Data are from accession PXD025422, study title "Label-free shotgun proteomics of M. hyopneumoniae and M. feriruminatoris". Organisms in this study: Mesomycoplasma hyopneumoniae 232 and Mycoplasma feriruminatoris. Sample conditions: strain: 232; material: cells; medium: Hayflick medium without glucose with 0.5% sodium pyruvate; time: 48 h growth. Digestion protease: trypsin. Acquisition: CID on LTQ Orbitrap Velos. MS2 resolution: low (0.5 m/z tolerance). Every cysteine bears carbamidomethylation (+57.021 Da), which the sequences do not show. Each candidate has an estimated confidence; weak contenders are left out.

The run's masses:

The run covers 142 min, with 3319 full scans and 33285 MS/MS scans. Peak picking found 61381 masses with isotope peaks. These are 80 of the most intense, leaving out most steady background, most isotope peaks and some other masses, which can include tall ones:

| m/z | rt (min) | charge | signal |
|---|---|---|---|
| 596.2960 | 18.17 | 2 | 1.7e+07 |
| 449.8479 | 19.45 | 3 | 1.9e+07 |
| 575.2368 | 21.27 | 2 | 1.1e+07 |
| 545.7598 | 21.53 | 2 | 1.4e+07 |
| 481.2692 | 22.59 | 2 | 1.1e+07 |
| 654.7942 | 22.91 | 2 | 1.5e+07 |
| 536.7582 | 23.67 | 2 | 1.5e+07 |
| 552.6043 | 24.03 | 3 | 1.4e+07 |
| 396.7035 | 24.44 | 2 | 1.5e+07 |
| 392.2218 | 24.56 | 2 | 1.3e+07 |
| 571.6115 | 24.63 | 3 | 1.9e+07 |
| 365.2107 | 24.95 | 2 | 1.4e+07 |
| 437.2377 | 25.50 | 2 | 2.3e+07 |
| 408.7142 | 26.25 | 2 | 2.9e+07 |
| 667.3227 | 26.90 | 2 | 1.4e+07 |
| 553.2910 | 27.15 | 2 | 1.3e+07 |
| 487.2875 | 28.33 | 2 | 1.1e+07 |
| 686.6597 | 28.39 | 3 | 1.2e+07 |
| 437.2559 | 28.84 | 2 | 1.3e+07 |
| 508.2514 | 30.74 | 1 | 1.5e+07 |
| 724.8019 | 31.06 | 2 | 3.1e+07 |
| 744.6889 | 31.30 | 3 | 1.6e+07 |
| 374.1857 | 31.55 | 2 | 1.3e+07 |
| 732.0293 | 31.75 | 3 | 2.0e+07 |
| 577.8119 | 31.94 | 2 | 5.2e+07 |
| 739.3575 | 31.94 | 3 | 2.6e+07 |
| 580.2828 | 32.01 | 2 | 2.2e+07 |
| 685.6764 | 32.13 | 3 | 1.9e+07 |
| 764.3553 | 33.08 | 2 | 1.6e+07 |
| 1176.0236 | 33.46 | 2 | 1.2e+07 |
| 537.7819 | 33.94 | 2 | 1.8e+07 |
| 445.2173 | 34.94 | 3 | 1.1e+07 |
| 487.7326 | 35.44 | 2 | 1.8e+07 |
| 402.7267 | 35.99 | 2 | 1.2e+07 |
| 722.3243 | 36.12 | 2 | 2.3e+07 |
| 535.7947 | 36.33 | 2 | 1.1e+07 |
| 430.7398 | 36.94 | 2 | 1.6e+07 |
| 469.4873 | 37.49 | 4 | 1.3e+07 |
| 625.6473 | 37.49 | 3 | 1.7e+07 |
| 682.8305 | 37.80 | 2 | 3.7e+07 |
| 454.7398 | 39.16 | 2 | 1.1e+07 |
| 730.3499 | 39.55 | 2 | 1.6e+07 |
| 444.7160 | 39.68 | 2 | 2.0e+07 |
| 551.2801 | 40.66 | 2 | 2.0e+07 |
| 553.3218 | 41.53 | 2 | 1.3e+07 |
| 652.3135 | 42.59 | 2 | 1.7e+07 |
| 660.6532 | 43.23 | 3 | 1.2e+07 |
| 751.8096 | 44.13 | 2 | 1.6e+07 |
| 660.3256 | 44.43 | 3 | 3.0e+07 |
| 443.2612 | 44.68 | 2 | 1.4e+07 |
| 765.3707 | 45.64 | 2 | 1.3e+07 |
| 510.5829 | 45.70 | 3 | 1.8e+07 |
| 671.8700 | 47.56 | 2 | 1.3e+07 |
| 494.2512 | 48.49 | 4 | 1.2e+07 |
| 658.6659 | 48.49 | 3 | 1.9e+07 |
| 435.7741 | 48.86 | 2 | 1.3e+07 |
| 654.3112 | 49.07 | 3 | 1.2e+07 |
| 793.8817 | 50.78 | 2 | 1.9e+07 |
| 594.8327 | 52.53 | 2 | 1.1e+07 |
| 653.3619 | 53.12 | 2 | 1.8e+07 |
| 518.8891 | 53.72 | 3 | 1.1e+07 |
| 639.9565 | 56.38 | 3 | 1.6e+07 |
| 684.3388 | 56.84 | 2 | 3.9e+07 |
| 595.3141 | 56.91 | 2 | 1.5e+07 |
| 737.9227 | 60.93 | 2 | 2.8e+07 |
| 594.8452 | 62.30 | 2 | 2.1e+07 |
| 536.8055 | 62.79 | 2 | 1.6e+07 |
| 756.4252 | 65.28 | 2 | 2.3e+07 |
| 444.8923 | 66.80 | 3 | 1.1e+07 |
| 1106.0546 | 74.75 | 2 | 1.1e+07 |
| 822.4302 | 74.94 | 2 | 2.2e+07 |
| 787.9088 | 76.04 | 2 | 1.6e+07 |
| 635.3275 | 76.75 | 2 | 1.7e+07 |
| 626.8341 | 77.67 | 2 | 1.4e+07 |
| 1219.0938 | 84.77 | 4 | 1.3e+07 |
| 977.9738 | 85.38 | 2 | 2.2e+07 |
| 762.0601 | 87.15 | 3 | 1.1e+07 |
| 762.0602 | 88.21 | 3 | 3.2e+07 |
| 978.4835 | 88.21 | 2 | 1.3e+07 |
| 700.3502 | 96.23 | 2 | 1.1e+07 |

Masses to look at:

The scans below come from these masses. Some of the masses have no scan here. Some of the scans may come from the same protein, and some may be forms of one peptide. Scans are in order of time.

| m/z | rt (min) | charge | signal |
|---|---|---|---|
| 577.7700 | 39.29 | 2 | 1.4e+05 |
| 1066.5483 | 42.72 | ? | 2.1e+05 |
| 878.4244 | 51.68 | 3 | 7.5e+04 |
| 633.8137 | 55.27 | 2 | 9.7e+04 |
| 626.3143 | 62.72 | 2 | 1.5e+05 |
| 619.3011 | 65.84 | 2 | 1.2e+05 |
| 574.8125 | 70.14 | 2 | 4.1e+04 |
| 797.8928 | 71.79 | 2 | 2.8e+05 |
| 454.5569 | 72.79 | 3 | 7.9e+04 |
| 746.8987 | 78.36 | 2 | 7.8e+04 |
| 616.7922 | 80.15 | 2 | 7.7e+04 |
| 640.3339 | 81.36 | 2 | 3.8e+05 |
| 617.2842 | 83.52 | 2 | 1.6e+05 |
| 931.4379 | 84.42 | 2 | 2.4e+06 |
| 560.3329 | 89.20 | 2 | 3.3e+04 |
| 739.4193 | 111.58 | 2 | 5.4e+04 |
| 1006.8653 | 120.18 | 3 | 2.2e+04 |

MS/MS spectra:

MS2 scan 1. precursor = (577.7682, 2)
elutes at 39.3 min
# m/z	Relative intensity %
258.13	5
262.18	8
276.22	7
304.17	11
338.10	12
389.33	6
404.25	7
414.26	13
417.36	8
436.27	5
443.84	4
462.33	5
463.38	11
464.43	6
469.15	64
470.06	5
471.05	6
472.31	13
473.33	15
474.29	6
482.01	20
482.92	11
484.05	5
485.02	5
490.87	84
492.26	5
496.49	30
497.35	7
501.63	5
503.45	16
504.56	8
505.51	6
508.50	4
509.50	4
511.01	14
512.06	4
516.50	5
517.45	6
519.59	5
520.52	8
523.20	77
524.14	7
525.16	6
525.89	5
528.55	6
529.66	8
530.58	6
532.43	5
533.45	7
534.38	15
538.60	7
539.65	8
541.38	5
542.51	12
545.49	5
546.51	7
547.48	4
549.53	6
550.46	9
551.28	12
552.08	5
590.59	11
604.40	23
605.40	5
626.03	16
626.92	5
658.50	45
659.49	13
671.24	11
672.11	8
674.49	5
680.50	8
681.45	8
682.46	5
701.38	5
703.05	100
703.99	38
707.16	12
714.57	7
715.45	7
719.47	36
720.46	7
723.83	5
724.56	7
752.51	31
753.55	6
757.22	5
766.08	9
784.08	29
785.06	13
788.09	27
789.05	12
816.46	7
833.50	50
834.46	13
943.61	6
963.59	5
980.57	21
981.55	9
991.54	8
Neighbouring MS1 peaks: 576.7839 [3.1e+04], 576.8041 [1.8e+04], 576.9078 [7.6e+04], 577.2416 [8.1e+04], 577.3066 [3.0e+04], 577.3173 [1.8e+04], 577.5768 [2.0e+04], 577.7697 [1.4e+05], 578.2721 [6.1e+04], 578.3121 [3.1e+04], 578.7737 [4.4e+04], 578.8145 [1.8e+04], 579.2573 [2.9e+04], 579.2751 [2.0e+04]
Fragment assignments: 276.22 (y2 +EK), 389.33 (y3 +L), 503.45 (y4 +N), 604.40 (y5 +T), 719.47 (y6 +D), 833.50 (y7 +N), 417.36 (y7++), 980.57 (y8 +F), 490.87 (y8++), 436.27 (b4), 551.28 (b5 +D), 701.38 (y6-H2O), 816.46 (y7-NH3), 304.17 (b3-H2O), 991.54 (b9-NH3), 552.08 (b5 isotope), 605.40 (y5 isotope), 720.46 (y6 isotope), 834.46 (y7 isotope), 981.55 (y8 isotope)
Rank 1: SSFNDTNLEK (99%)
From: Ribonuclease R (rnr, Q602B2, Mesomycoplasma hyopneumoniae)

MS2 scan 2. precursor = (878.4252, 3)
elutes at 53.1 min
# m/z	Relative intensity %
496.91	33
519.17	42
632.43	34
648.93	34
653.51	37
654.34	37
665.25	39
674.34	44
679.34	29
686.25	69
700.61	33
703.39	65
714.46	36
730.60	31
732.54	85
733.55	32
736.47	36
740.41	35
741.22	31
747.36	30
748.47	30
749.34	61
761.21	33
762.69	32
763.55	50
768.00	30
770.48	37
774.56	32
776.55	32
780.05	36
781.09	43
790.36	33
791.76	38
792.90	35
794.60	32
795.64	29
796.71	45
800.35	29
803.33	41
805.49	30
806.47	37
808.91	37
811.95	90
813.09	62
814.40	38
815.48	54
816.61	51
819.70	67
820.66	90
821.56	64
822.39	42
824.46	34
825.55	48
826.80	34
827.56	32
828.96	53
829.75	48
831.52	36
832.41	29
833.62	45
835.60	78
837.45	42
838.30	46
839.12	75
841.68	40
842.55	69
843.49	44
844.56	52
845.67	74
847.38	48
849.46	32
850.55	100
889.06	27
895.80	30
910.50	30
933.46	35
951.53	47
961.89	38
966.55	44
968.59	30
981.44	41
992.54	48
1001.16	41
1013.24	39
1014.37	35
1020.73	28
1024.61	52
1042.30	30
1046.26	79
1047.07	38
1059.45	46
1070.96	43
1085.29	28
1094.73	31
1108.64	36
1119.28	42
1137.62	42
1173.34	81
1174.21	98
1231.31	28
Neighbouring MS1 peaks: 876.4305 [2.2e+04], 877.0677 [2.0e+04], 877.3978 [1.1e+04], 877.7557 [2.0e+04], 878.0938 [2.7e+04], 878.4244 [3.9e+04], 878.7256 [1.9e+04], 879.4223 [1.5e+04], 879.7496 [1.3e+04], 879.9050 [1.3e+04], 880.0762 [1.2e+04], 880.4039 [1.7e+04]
Fragment assignments: nothing assigned
Rank 1: unidentified

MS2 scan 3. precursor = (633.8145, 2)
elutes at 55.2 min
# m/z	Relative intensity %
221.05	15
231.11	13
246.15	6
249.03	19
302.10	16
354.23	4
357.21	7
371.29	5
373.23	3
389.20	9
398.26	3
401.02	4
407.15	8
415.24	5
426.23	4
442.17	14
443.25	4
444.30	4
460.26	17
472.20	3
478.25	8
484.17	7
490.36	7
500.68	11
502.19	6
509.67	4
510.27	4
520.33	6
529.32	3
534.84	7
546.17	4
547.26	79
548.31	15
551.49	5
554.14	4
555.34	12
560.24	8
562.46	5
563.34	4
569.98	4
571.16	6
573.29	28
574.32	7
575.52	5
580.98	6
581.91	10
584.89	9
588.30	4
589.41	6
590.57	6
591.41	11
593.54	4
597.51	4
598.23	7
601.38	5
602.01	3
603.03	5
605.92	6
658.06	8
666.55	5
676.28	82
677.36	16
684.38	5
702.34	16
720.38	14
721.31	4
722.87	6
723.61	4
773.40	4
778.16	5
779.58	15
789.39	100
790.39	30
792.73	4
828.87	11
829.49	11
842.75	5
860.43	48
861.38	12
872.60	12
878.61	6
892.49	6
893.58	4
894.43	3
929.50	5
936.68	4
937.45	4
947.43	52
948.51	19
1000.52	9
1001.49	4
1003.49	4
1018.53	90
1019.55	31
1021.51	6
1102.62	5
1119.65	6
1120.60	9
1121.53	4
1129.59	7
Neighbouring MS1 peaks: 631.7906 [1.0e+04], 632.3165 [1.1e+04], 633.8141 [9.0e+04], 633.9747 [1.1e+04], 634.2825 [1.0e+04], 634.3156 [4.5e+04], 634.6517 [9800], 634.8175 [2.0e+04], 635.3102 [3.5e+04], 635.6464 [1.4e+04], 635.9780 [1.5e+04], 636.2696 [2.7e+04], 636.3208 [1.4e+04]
Fragment assignments: 246.15 (y2 +VK), 490.36 (y4 +DE), 547.26 (y5 +G), 676.28 (y6 +E), 789.39 (y7 +L), 860.43 (y8 +A), 947.43 (y9 +S), 1018.53 (y10 +A), 249.03 (b2 +FT), 407.15 (b4 +AS), 478.25 (b5 +A), 591.41 (b6 +L), 720.38 (b7 +E), 892.49 (b9 +GD), 1021.51 (b10 +E), 1120.60 (b11 +V), 357.21 (y3-H2O), 472.20 (y4-H2O), 529.32 (y5-H2O), 929.50 (y9-H2O), 1000.52 (y10-H2O), 231.11 (b2-H2O), 302.10 (b3-H2O), 389.20 (b4-H2O), 460.26 (b5-H2O), 573.29 (b6-H2O), 702.34 (b7-H2O), 1003.49 (b10-H2O), 221.05 (a2), 548.31 (y5 isotope), 574.32 (b6-H2O isotope), 677.36 (y6 isotope), 721.31 (b7 isotope), 790.39 (y7 isotope), 861.38 (y8 isotope), 893.58 (b9 isotope), 948.51 (y9 isotope), 1019.55 (y10 isotope), 1121.53 (b11 isotope)
Rank 1: FTASALEGDEVK (99%)
From: Ribonuclease R (rnr, Q602B2, Mesomycoplasma hyopneumoniae)

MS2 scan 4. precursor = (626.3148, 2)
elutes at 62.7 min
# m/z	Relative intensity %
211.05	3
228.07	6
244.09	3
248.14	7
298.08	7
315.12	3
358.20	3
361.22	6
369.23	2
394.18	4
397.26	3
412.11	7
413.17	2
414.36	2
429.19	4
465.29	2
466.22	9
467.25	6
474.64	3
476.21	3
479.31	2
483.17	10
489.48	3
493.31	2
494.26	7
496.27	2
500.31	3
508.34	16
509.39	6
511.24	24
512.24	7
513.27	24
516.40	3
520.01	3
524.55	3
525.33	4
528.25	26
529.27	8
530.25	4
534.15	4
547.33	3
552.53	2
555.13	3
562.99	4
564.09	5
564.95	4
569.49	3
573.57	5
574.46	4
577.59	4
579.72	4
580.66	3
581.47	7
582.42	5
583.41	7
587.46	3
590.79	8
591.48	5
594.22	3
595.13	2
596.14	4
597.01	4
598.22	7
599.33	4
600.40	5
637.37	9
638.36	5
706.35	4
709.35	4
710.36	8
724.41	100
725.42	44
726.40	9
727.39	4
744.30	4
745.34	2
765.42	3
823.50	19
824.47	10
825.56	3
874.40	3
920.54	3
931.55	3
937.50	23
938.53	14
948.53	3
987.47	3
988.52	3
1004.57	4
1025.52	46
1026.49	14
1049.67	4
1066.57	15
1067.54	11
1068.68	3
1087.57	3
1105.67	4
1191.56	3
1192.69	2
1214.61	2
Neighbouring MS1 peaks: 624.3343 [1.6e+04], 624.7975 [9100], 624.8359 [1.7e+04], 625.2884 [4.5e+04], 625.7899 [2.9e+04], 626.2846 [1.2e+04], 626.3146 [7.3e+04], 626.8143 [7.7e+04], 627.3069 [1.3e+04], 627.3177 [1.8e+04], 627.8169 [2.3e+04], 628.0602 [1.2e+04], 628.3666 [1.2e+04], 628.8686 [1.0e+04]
Fragment assignments: 248.14 (y2 +TK), 361.22 (y3 +L), 508.34 (y4 +F), 637.37 (y5 +E), 724.41 (y6 +S), 823.50 (y7 +V), 937.50 (y8 +N), 1066.57 (y9 +E), 315.12 (b3 +ANE), 429.19 (b4 +N), 528.25 (b5 +V), 744.30 (b7 +SE), 1004.57 (b9 +FL), 1105.67 (b10 +T), 706.35 (y6-H2O), 920.54 (y8-NH3), 298.08 (b3-NH3), 511.24 (b5-NH3), 874.40 (b8-NH3), 987.47 (b9-NH3), 1087.57 (b10-H2O), 509.39 (y4 isotope), 512.24 (b5-NH3 isotope), 529.27 (b5 isotope), 725.42 (y6 isotope), 824.47 (y7 isotope), 938.53 (y8 isotope), 1067.54 (y9 isotope)
Rank 1: ANENVSEFLTK (99%)
From: Ribonuclease R (rnr, Q602B2, Mesomycoplasma hyopneumoniae)

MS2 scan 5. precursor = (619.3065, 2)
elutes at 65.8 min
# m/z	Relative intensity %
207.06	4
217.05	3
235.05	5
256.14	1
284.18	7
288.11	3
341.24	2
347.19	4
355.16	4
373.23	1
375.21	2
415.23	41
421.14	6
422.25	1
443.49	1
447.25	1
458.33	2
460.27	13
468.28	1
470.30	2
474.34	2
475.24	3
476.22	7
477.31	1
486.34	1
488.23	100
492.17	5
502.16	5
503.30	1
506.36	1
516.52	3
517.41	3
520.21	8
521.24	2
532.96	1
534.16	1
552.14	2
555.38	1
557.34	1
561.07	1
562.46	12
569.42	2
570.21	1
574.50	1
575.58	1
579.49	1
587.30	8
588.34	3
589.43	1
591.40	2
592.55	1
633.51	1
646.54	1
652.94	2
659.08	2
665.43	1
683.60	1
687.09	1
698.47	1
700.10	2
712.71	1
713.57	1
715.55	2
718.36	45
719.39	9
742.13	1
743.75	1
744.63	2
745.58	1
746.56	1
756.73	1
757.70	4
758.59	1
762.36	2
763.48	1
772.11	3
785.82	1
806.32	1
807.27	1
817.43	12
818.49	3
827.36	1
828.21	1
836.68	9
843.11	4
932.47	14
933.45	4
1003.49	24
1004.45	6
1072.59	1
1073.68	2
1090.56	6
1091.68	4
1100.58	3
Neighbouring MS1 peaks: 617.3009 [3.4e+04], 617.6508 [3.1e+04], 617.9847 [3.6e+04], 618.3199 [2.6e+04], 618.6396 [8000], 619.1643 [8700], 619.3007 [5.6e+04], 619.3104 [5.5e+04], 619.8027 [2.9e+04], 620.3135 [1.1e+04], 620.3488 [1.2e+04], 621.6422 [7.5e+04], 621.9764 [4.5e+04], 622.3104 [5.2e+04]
Fragment assignments: 347.19 (y3 +AEK), 476.22 (y4 +E), 718.36 (y6 +LE), 817.43 (y7 +V), 932.47 (y8 +D), 1003.49 (y9 +A), 1090.56 (y10 +S), 235.05 (b2 +FS), 421.14 (b4 +AD), 520.21 (b5 +V), 762.36 (b7 +LE), 587.30 (y5-H2O), 217.05 (b2-H2O), 288.11 (b3-H2O), 207.06 (a2), 422.25 (b4 isotope), 477.31 (y4 isotope), 521.24 (b5 isotope), 719.39 (y6 isotope), 763.48 (b7 isotope), 818.49 (y7 isotope), 933.45 (y8 isotope), 1004.45 (y9 isotope), 1091.68 (y10 isotope)
Rank 1: FSADVLEEAEK (90%)
From: Ribonuclease R (rnr, Q602B2, Mesomycoplasma hyopneumoniae)

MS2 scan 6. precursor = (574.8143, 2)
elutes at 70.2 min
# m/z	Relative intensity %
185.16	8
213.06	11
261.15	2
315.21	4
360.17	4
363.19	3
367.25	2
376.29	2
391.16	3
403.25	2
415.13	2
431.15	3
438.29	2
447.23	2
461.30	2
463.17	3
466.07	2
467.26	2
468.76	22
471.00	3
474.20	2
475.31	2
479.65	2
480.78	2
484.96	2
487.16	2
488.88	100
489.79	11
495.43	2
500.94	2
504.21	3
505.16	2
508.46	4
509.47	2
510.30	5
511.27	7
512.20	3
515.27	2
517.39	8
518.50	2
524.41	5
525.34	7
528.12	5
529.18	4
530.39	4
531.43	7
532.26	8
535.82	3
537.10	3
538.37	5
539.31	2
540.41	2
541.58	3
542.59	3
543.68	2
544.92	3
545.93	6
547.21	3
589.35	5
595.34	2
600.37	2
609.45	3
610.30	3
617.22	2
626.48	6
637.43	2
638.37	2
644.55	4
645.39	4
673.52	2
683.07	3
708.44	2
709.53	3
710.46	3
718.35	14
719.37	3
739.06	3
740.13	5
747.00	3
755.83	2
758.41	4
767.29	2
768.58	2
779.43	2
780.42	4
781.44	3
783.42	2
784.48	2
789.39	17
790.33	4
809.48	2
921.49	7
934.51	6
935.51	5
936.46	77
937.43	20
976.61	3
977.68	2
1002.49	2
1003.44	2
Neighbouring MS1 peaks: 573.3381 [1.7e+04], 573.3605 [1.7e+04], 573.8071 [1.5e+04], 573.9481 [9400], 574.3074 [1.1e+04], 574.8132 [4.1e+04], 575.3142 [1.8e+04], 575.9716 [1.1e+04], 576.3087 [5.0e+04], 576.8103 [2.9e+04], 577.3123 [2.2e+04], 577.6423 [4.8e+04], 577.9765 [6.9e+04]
Fragment assignments: 474.20 (y4), 589.35 (y5 +D), 718.35 (y6 +E), 789.39 (y7 +A), 936.46 (y8 +F), 468.76 (y8++), 213.06 (b2 +VI), 185.16 (a2), 719.37 (y6 isotope), 937.43 (y8 isotope)
Rank 1: VIFAEDDLVK (99%)
From: ABC transporter ATP binding protein (mhp171, Q601N1, Mesomycoplasma hyopneumoniae)

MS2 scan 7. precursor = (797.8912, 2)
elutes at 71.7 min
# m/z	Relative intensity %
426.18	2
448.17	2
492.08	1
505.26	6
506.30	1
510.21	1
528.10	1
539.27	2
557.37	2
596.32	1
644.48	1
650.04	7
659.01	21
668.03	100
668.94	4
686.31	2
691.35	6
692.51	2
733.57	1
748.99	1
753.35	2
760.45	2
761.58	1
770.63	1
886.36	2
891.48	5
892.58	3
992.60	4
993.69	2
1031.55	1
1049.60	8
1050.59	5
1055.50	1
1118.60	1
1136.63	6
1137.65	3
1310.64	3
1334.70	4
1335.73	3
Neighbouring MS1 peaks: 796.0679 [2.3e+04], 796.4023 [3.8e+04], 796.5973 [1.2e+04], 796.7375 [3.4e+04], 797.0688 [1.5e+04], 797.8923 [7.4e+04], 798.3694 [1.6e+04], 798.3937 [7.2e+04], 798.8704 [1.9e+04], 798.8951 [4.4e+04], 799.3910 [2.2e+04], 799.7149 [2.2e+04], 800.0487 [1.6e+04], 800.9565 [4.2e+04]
Fragment assignments: 448.17 (y4), 505.26 (y5 +G), 691.35 (y6 +W), 891.48 (y8 +IS), 992.60 (y9 +T), 1049.60 (y10 +G), 1136.63 (y11 +S), 1334.70 (y13 +PT), 668.03 (y13++), 659.01 (y13-H2O++), 686.31 (b7-H2O), 886.36 (b9-H2O), 506.30 (y5 isotope), 692.51 (y6 isotope), 892.58 (y8 isotope), 993.69 (y9 isotope), 1050.59 (y10 isotope), 1137.65 (y11 isotope)
Rank 1: EMPTSGTISWGSTIK (99%)
From: ABC transporter ATP binding protein (mhp171, Q601N1, Mesomycoplasma hyopneumoniae)

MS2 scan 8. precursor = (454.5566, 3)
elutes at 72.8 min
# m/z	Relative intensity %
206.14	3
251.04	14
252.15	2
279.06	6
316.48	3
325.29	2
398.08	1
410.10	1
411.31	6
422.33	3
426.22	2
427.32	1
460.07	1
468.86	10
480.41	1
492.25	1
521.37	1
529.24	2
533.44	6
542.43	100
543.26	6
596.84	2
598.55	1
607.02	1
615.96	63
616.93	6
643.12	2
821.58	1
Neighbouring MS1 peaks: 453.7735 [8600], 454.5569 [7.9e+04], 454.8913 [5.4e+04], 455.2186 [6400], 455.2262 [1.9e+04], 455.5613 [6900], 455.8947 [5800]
Fragment assignments: 422.33 (y3 +FKK), 325.29 (y5++ +QV), 468.86 (y8++ +N(+0.98)GD), 542.43 (y9++ +F), 615.96 (y10++ +F), 279.06 (b2 +MF), 533.44 (y9-H2O++), 251.04 (a2)
Rank 1: MFFN(+0.98)GDQVFKK (98%)
From: ABC transporter ATP binding protein (mhp171, Q601N1, Mesomycoplasma hyopneumoniae)

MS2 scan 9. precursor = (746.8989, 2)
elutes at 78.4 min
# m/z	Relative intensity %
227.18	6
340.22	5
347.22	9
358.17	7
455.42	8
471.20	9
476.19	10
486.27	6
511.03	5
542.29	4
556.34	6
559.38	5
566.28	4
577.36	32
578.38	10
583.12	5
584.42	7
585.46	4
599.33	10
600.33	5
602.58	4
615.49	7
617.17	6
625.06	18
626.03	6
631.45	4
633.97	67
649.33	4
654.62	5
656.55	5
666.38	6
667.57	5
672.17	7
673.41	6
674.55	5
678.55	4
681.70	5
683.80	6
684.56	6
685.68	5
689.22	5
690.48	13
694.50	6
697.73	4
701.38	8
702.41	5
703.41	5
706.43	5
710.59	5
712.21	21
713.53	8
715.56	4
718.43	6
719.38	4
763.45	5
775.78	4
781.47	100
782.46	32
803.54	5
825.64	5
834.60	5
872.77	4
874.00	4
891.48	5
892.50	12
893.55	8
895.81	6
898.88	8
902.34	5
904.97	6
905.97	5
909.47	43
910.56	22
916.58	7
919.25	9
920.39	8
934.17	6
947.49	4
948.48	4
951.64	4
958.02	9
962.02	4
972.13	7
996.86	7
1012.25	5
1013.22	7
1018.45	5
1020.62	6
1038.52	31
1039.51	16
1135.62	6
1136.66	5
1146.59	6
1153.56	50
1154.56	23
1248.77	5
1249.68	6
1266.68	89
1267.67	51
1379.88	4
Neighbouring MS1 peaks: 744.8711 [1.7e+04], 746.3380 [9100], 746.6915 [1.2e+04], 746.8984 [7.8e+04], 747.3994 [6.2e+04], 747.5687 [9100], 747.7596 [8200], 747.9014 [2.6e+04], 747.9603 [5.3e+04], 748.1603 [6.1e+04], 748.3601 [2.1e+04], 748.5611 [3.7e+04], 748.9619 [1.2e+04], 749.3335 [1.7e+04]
Fragment assignments: 347.22 (y3 +SLK), 476.19 (y4 +E), 577.36 (y5 +T), 781.47 (y7 +GF), 909.47 (y8 +Q), 1038.52 (y9 +E), 1153.56 (y10 +D), 1266.68 (y11 +L), 633.97 (y11++), 690.48 (y12++ +I), 227.18 (b2 +II), 340.22 (b3 +L), 584.42 (b5 +DE), 916.58 (b8 +QGF), 1146.59 (b10 +TE), 559.38 (y5-H2O), 706.43 (y6-H2O), 763.45 (y7-H2O), 891.48 (y8-H2O), 892.50 (y8-NH3), 1135.62 (y10-H2O), 1249.68 (y11-NH3), 625.06 (y11-H2O++), 566.28 (b5-H2O), 556.34 (a5), 578.38 (y5 isotope), 782.46 (y7 isotope), 893.55 (y8-NH3 isotope), 910.56 (y8 isotope), 1039.51 (y9 isotope), 1136.66 (y10-H2O isotope), 1154.56 (y10 isotope), 1267.67 (y11 isotope)
Rank 1: IILDEQGFTESLK (99%)
From: Ribonuclease R (rnr, Q602B2, Mesomycoplasma hyopneumoniae)

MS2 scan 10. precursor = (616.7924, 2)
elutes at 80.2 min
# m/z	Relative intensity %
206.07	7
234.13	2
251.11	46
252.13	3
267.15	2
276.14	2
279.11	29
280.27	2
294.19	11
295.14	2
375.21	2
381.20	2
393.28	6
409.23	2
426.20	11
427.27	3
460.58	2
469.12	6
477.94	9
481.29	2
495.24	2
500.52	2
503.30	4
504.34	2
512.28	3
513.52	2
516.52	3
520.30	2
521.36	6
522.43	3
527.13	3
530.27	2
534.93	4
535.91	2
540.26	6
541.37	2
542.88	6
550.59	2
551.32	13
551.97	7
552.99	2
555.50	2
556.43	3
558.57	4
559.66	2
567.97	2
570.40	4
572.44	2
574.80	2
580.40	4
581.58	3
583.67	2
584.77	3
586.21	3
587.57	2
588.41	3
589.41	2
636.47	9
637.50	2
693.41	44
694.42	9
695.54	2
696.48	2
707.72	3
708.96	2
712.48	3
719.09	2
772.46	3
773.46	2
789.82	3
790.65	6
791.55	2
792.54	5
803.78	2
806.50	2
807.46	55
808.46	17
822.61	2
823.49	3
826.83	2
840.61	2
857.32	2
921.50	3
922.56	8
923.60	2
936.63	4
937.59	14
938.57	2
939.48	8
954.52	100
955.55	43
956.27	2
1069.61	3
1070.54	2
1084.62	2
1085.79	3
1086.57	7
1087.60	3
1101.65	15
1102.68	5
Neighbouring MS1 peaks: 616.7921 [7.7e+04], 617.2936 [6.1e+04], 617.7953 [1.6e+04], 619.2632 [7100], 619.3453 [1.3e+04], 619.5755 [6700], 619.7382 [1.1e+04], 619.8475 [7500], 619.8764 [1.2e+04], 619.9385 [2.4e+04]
Against scan 8, this peptide measures about 129.08 Da lighter. The peaks in common include that scan's b2. Shifted by that mass, divided by the ion's charge: scan 8's y9++ to 477.94 (y8++ here), y10++ to 551.32 (y9++ here).
Fragment assignments: 294.19 (y2 +FK), 393.28 (y3 +V), 521.36 (y4 +Q), 636.47 (y5 +D), 693.41 (y6 +G), 807.46 (y7 +N), 954.52 (y8 +F), 477.94 (y8++), 1101.65 (y9 +F), 551.32 (y9++), 279.11 (b2 +MF), 426.20 (b3 +F), 540.26 (b4 +N), 939.48 (b8), 1086.57 (b9 +F), 503.30 (y4-H2O), 921.50 (b8-H2O), 922.56 (b8-NH3), 251.11 (a2), 512.28 (a4), 427.27 (b3 isotope), 541.37 (b4 isotope), 637.50 (y5 isotope), 694.42 (y6 isotope), 808.46 (y7 isotope), 923.60 (b8-NH3 isotope), 955.55 (y8 isotope), 1087.60 (b9 isotope), 1102.68 (y9 isotope)
Rank 1: MFFNGDQVFK (99%)
From: ABC transporter ATP binding protein (mhp171, Q601N1, Mesomycoplasma hyopneumoniae)

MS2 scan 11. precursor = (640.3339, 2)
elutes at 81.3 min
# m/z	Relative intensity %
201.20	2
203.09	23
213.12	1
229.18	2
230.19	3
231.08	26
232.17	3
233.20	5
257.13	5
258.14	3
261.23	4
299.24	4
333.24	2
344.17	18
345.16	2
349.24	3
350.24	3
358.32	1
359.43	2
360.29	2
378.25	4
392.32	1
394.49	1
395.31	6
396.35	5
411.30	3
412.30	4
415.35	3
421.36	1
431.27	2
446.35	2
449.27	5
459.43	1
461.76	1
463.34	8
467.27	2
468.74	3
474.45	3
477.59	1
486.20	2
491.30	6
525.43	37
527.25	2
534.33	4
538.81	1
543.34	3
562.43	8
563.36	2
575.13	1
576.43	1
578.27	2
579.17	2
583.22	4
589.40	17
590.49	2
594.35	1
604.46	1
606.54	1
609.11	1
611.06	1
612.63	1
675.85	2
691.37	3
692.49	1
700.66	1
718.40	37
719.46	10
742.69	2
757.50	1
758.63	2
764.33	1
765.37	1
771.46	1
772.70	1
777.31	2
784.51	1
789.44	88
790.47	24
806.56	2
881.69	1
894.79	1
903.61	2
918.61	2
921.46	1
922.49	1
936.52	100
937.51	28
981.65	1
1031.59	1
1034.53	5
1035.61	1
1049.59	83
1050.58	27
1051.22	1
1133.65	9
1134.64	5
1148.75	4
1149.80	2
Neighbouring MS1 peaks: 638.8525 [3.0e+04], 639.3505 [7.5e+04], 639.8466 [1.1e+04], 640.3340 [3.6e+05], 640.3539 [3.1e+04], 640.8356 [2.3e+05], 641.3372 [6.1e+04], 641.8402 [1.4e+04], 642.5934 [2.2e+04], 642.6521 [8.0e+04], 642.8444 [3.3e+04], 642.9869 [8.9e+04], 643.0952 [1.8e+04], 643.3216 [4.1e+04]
Relative to scan 6, this peptide measures about 131.04 Da heavier. Shared peaks include that scan's y4, y5, y6, y7, y8 and y8++. Shifted by that mass: that scan's b2 to 344.17 (b3 here).
Fragment assignments: 474.45 (y4), 589.40 (y5 +D), 718.40 (y6 +E), 789.44 (y7 +A), 395.31 (y7++), 936.52 (y8 +F), 468.74 (y8++), 1049.59 (y9 +I), 525.43 (y9++), 1148.75 (y10 +V), 231.08 (b2 +MV), 344.17 (b3 +I), 491.30 (b4 +F), 562.43 (b5 +A), 691.37 (b6 +E), 1034.53 (b9 +DDL), 1133.65 (b10 +V), 203.09 (a2), 463.34 (a4), 534.33 (a5), 563.36 (b5 isotope), 590.49 (y5 isotope), 692.49 (b6 isotope), 719.46 (y6 isotope), 790.47 (y7 isotope), 937.51 (y8 isotope), 1035.61 (b9 isotope), 1050.58 (y9 isotope), 1134.64 (b10 isotope), 1149.80 (y10 isotope)
Rank 1: MVIFAEDDLVK (99%)
From: ABC transporter ATP binding protein (mhp171, Q601N1, Mesomycoplasma hyopneumoniae)

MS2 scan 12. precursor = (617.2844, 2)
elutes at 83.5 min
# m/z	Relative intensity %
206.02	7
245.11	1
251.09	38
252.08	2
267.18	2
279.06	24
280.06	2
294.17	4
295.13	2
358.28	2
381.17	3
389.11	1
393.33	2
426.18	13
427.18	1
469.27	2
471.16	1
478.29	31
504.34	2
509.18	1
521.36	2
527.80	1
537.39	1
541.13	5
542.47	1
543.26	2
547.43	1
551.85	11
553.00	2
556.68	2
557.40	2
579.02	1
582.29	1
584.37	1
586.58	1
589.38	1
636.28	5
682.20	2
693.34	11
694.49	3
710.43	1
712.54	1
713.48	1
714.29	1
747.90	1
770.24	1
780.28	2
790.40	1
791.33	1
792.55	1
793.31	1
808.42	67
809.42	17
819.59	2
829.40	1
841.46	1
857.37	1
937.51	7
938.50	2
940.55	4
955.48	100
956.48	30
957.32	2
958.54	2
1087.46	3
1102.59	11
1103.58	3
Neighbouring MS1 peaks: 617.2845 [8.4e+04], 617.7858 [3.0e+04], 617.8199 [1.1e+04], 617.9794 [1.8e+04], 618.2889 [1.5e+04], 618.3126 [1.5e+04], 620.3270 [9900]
Compared with scan 10, this peptide measures about 0.98 Da heavier. The peaks in common include scan 10's b2, b3, y2, y4, y5, y6 and y8++.
Fragment assignments: 294.17 (y2 +FK), 521.36 (y4 +QV), 636.28 (y5 +D), 693.34 (y6 +G), 808.42 (y7 +N(+0.98)), 955.48 (y8 +F), 478.29 (y8++), 1102.59 (y9 +F), 551.85 (y9++), 279.06 (b2 +MF), 426.18 (b3 +F), 541.13 (b4 +N(+0.98)), 940.55 (b8), 1087.46 (b9 +F), 937.51 (y8-H2O), 251.09 (a2), 427.18 (b3 isotope), 694.49 (y6 isotope), 809.42 (y7 isotope), 938.50 (y8-H2O isotope), 956.48 (y8 isotope), 1103.58 (y9 isotope)
Rank 1: MFFN(+0.98)GDQVFK (99%)
From: ABC transporter ATP binding protein (mhp171, Q601N1, Mesomycoplasma hyopneumoniae)

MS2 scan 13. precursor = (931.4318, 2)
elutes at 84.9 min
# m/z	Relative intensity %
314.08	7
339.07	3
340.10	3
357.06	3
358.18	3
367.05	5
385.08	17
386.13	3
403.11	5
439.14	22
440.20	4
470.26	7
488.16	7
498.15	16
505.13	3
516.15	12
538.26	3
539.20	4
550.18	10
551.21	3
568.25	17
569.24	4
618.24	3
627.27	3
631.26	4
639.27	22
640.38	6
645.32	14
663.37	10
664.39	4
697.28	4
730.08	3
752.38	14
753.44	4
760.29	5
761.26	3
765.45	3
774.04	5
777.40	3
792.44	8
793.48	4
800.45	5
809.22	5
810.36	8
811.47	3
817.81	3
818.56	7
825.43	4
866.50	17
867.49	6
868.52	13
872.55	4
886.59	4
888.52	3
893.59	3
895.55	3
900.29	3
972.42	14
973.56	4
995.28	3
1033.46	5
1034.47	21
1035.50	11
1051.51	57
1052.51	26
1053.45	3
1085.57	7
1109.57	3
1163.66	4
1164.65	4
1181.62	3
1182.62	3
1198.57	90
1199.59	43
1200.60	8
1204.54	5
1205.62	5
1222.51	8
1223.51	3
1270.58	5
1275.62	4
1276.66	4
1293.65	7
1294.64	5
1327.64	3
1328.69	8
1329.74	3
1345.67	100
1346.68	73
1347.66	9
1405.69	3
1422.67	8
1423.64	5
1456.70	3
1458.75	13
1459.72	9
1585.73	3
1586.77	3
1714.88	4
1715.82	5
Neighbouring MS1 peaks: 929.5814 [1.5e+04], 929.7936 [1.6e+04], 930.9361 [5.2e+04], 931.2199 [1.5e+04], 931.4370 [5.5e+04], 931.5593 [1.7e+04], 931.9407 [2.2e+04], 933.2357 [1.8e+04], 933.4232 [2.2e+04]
Fragment assignments: 439.14 (y3 +YEK), 568.25 (y4 +E), 639.27 (y5 +A), 752.38 (y6 +L), 866.50 (y7 +N), 1051.51 (y9 +QG), 1198.57 (y10 +F), 1345.67 (y11 +F), 1458.75 (y12 +I), 765.45 (y13++ +A), 403.11 (b4), 516.15 (b5 +I), 663.37 (b6 +F), 810.36 (b7 +F), 1109.57 (b10 +QGN), 1222.51 (b11 +L), 1293.65 (b12 +A), 1422.67 (b13 +E), 1585.73 (b14 +Y), 550.18 (y4-H2O), 1033.46 (y9-H2O), 1034.47 (y9-NH3), 1181.62 (y10-NH3), 1327.64 (y11-H2O), 1328.69 (y11-NH3), 314.08 (b3-H2O), 385.08 (b4-H2O), 498.15 (b5-H2O), 645.32 (b6-H2O), 792.44 (b7-H2O), 1204.54 (b11-H2O), 1275.62 (b12-H2O), 1276.66 (b12-NH3), 1405.69 (b13-NH3), 488.16 (a5), 440.20 (y3 isotope), 569.24 (y4 isotope), 640.38 (y5 isotope), 664.39 (b6 isotope), 753.44 (y6 isotope), 793.48 (b7-H2O isotope), 811.47 (b7 isotope), 867.49 (y7 isotope), 1035.50 (y9-NH3 isotope), 1052.51 (y9 isotope), 1199.59 (y10 isotope), 1223.51 (b11 isotope), 1294.64 (b12 isotope), 1329.74 (y11-NH3 isotope), 1346.68 (y11 isotope), 1423.64 (b13 isotope), 1459.72 (y12 isotope), 1586.77 (b14 isotope)
Rank 1: EDSAIFFQGNLAEYEK selected as M+1 (90%)
From: ABC transporter ATP binding protein (mhp171, Q601N1, Mesomycoplasma hyopneumoniae)

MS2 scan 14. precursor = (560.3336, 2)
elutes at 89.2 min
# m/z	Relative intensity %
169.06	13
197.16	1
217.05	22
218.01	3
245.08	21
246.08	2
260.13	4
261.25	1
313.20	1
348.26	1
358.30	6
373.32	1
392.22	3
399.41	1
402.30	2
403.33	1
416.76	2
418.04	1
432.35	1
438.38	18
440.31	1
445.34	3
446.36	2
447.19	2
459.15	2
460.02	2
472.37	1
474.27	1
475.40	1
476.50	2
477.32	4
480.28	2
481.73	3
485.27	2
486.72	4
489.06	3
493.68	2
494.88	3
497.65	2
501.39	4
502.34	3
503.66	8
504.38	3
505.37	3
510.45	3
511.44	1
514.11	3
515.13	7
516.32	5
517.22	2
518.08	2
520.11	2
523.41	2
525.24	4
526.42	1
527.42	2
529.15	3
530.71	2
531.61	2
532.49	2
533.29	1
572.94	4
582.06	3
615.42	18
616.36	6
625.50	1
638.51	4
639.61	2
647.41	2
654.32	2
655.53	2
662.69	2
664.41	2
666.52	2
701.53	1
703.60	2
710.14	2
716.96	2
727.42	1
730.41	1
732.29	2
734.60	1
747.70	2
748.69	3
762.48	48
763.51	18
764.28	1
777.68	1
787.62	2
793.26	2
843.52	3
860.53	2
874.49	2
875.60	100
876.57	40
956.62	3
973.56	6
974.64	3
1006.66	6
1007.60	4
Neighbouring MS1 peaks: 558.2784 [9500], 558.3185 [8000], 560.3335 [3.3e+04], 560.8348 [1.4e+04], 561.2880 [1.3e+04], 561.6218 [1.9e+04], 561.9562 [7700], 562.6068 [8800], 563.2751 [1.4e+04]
Fragment assignments: 260.13 (y2 +LK), 501.39 (y4 +QI), 615.42 (y5 +N), 762.48 (y6 +F), 875.60 (y7 +I), 438.38 (y7++), 1006.66 (y8 +M), 503.66 (y8++), 245.08 (b2 +IM), 358.30 (b3 +I), 505.37 (b4 +F), 860.53 (b7 +NQI), 973.56 (b8 +L), 843.52 (b7-NH3), 956.62 (b8-NH3), 217.05 (a2), 477.32 (a4), 616.36 (y5 isotope), 763.51 (y6 isotope), 876.57 (y7 isotope), 974.64 (b8 isotope), 1007.60 (y8 isotope)
Rank 1: IMIFNQILK (99%)
From: Ribonuclease R (rnr, Q602B2, Mesomycoplasma hyopneumoniae)

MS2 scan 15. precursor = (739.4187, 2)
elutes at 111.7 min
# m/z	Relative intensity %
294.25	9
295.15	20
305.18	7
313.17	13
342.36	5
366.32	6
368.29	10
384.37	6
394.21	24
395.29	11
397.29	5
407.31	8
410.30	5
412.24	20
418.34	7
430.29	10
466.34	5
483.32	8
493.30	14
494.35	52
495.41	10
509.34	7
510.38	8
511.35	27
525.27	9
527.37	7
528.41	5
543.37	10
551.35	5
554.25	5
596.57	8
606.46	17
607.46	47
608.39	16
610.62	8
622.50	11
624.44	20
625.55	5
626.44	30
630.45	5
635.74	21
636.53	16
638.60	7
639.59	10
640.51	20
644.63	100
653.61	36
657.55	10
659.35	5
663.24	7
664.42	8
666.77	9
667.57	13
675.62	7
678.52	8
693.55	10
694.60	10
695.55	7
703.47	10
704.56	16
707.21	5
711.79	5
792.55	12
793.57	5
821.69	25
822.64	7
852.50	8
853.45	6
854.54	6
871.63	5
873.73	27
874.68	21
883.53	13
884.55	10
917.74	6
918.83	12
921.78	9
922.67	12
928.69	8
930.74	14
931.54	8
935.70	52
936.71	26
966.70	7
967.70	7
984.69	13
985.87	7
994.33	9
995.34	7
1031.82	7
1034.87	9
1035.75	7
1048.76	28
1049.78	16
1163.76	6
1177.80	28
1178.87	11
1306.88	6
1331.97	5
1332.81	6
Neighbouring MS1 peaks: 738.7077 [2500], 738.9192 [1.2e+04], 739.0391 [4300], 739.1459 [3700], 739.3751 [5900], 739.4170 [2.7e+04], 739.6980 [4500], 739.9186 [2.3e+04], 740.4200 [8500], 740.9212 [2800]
Fragment assignments: 294.25 (y2 +FK), 407.31 (y3 +L), 494.35 (y4 +S), 607.46 (y5 +L), 821.69 (y7 +TI), 935.70 (y8 +N), 1048.76 (y9 +L), 1177.80 (y10 +E), 653.61 (y11++ +Q), 430.29 (b4), 543.37 (b5 +L), 657.55 (b6 +N), 871.63 (b8 +TI), 984.69 (b9 +L), 1331.97 (b12 +SLF), 917.74 (y8-H2O), 644.63 (y11-H2O++), 412.24 (b4-H2O), 854.54 (b8-NH3), 966.70 (b9-H2O), 525.27 (b5-H2O or y9++), 495.41 (y4 isotope), 608.39 (y5 isotope), 822.64 (y7 isotope), 936.71 (y8 isotope), 985.87 (b9 isotope), 1049.78 (y9 isotope), 1178.87 (y10 isotope)
Rank 1: TAQELNTILSLFK (99%)
From: Ribonuclease R (rnr, Q602B2, Mesomycoplasma hyopneumoniae)

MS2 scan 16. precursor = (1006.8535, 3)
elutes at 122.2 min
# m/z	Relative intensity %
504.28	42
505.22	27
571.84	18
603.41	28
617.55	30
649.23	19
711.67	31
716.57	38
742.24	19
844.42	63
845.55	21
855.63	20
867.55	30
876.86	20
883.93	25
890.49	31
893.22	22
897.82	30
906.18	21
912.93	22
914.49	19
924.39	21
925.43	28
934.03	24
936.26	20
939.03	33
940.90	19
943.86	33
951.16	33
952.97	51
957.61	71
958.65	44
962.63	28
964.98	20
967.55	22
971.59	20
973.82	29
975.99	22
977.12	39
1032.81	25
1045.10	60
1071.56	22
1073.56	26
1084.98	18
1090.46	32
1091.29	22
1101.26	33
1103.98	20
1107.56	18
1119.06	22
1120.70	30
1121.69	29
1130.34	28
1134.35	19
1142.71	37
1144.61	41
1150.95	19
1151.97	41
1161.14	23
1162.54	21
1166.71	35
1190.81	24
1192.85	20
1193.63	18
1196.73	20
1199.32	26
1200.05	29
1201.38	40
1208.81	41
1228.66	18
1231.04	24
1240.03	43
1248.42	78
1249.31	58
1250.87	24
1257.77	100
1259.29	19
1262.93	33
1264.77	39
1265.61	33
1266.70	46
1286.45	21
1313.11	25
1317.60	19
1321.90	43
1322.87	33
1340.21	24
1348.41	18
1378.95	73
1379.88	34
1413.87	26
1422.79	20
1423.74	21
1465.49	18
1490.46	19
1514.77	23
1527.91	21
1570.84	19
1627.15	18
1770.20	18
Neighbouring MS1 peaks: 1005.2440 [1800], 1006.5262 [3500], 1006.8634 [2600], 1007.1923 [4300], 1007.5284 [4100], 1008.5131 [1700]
Fragment assignments: 504.28 (y4), 603.41 (y5 +V), 716.57 (y6 +L), 844.42 (y7 +Q), 957.61 (y8 +L), 1120.70 (y9 +Y), 1264.77 (y11 +GS), 964.98 (y17++), 1107.56 (y20++ +LAT), 1192.85 (y22++ +VA), 1423.74 (b14), 1151.97 (b22++), 1208.81 (b23++ +L), 1422.79 (b27++), 971.59 (b10-H2O), 1413.87 (b27-H2O++), 845.55 (y7 isotope), 958.65 (y8 isotope), 1265.61 (y11 isotope)
Rank 1: VVHAVEVALATFN(+0.98)AESN(+0.98)GSYLQLVEISR (90%)

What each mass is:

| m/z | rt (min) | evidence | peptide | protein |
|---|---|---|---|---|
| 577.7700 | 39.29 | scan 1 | SSFNDTNLEK | rnr |
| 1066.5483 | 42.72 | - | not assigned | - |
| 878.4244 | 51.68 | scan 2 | not assigned | - |
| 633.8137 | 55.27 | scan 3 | FTASALEGDEVK | rnr |
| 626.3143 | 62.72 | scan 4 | ANENVSEFLTK | rnr |
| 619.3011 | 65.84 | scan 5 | FSADVLEEAEK | rnr |
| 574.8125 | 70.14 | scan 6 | VIFAEDDLVK | mhp171 |
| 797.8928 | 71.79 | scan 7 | EMPTSGTISWGSTIK | mhp171 |
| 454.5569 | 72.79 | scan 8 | MFFN(+0.98)GDQVFKK | mhp171 |
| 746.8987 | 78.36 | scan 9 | IILDEQGFTESLK | rnr |
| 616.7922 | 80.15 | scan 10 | MFFNGDQVFK | mhp171 |
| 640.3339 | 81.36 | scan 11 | MVIFAEDDLVK | mhp171 |
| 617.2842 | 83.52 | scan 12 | MFFN(+0.98)GDQVFK | mhp171 |
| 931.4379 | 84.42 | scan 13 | EDSAIFFQGNLAEYEK selected as M+1 | mhp171 |
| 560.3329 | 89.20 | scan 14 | IMIFNQILK | rnr |
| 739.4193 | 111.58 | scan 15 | TAQELNTILSLFK | rnr |
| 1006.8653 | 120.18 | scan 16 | VVHAVEVALATFN(+0.98)AESN(+0.98)GSYLQLVEISR | - |

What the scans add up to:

- Scans 1, 3, 4, 5, 9, 14 and 15: 7 peptides of Ribonuclease R (rnr, Q602B2, Mesomycoplasma hyopneumoniae). These scans cover residues 98-109, 218-228, 374-383, 387-399, 414-426, 444-454 and 472-480 of its 694 residues.
- Scans 6, 7, 8, 10, 11, 12 and 13: 6 peptides of ABC transporter ATP binding protein (mhp171, Q601N1, Mesomycoplasma hyopneumoniae). These scans cover residues 350-360, 371-385, 434-444 and 519-534 of its 538 residues.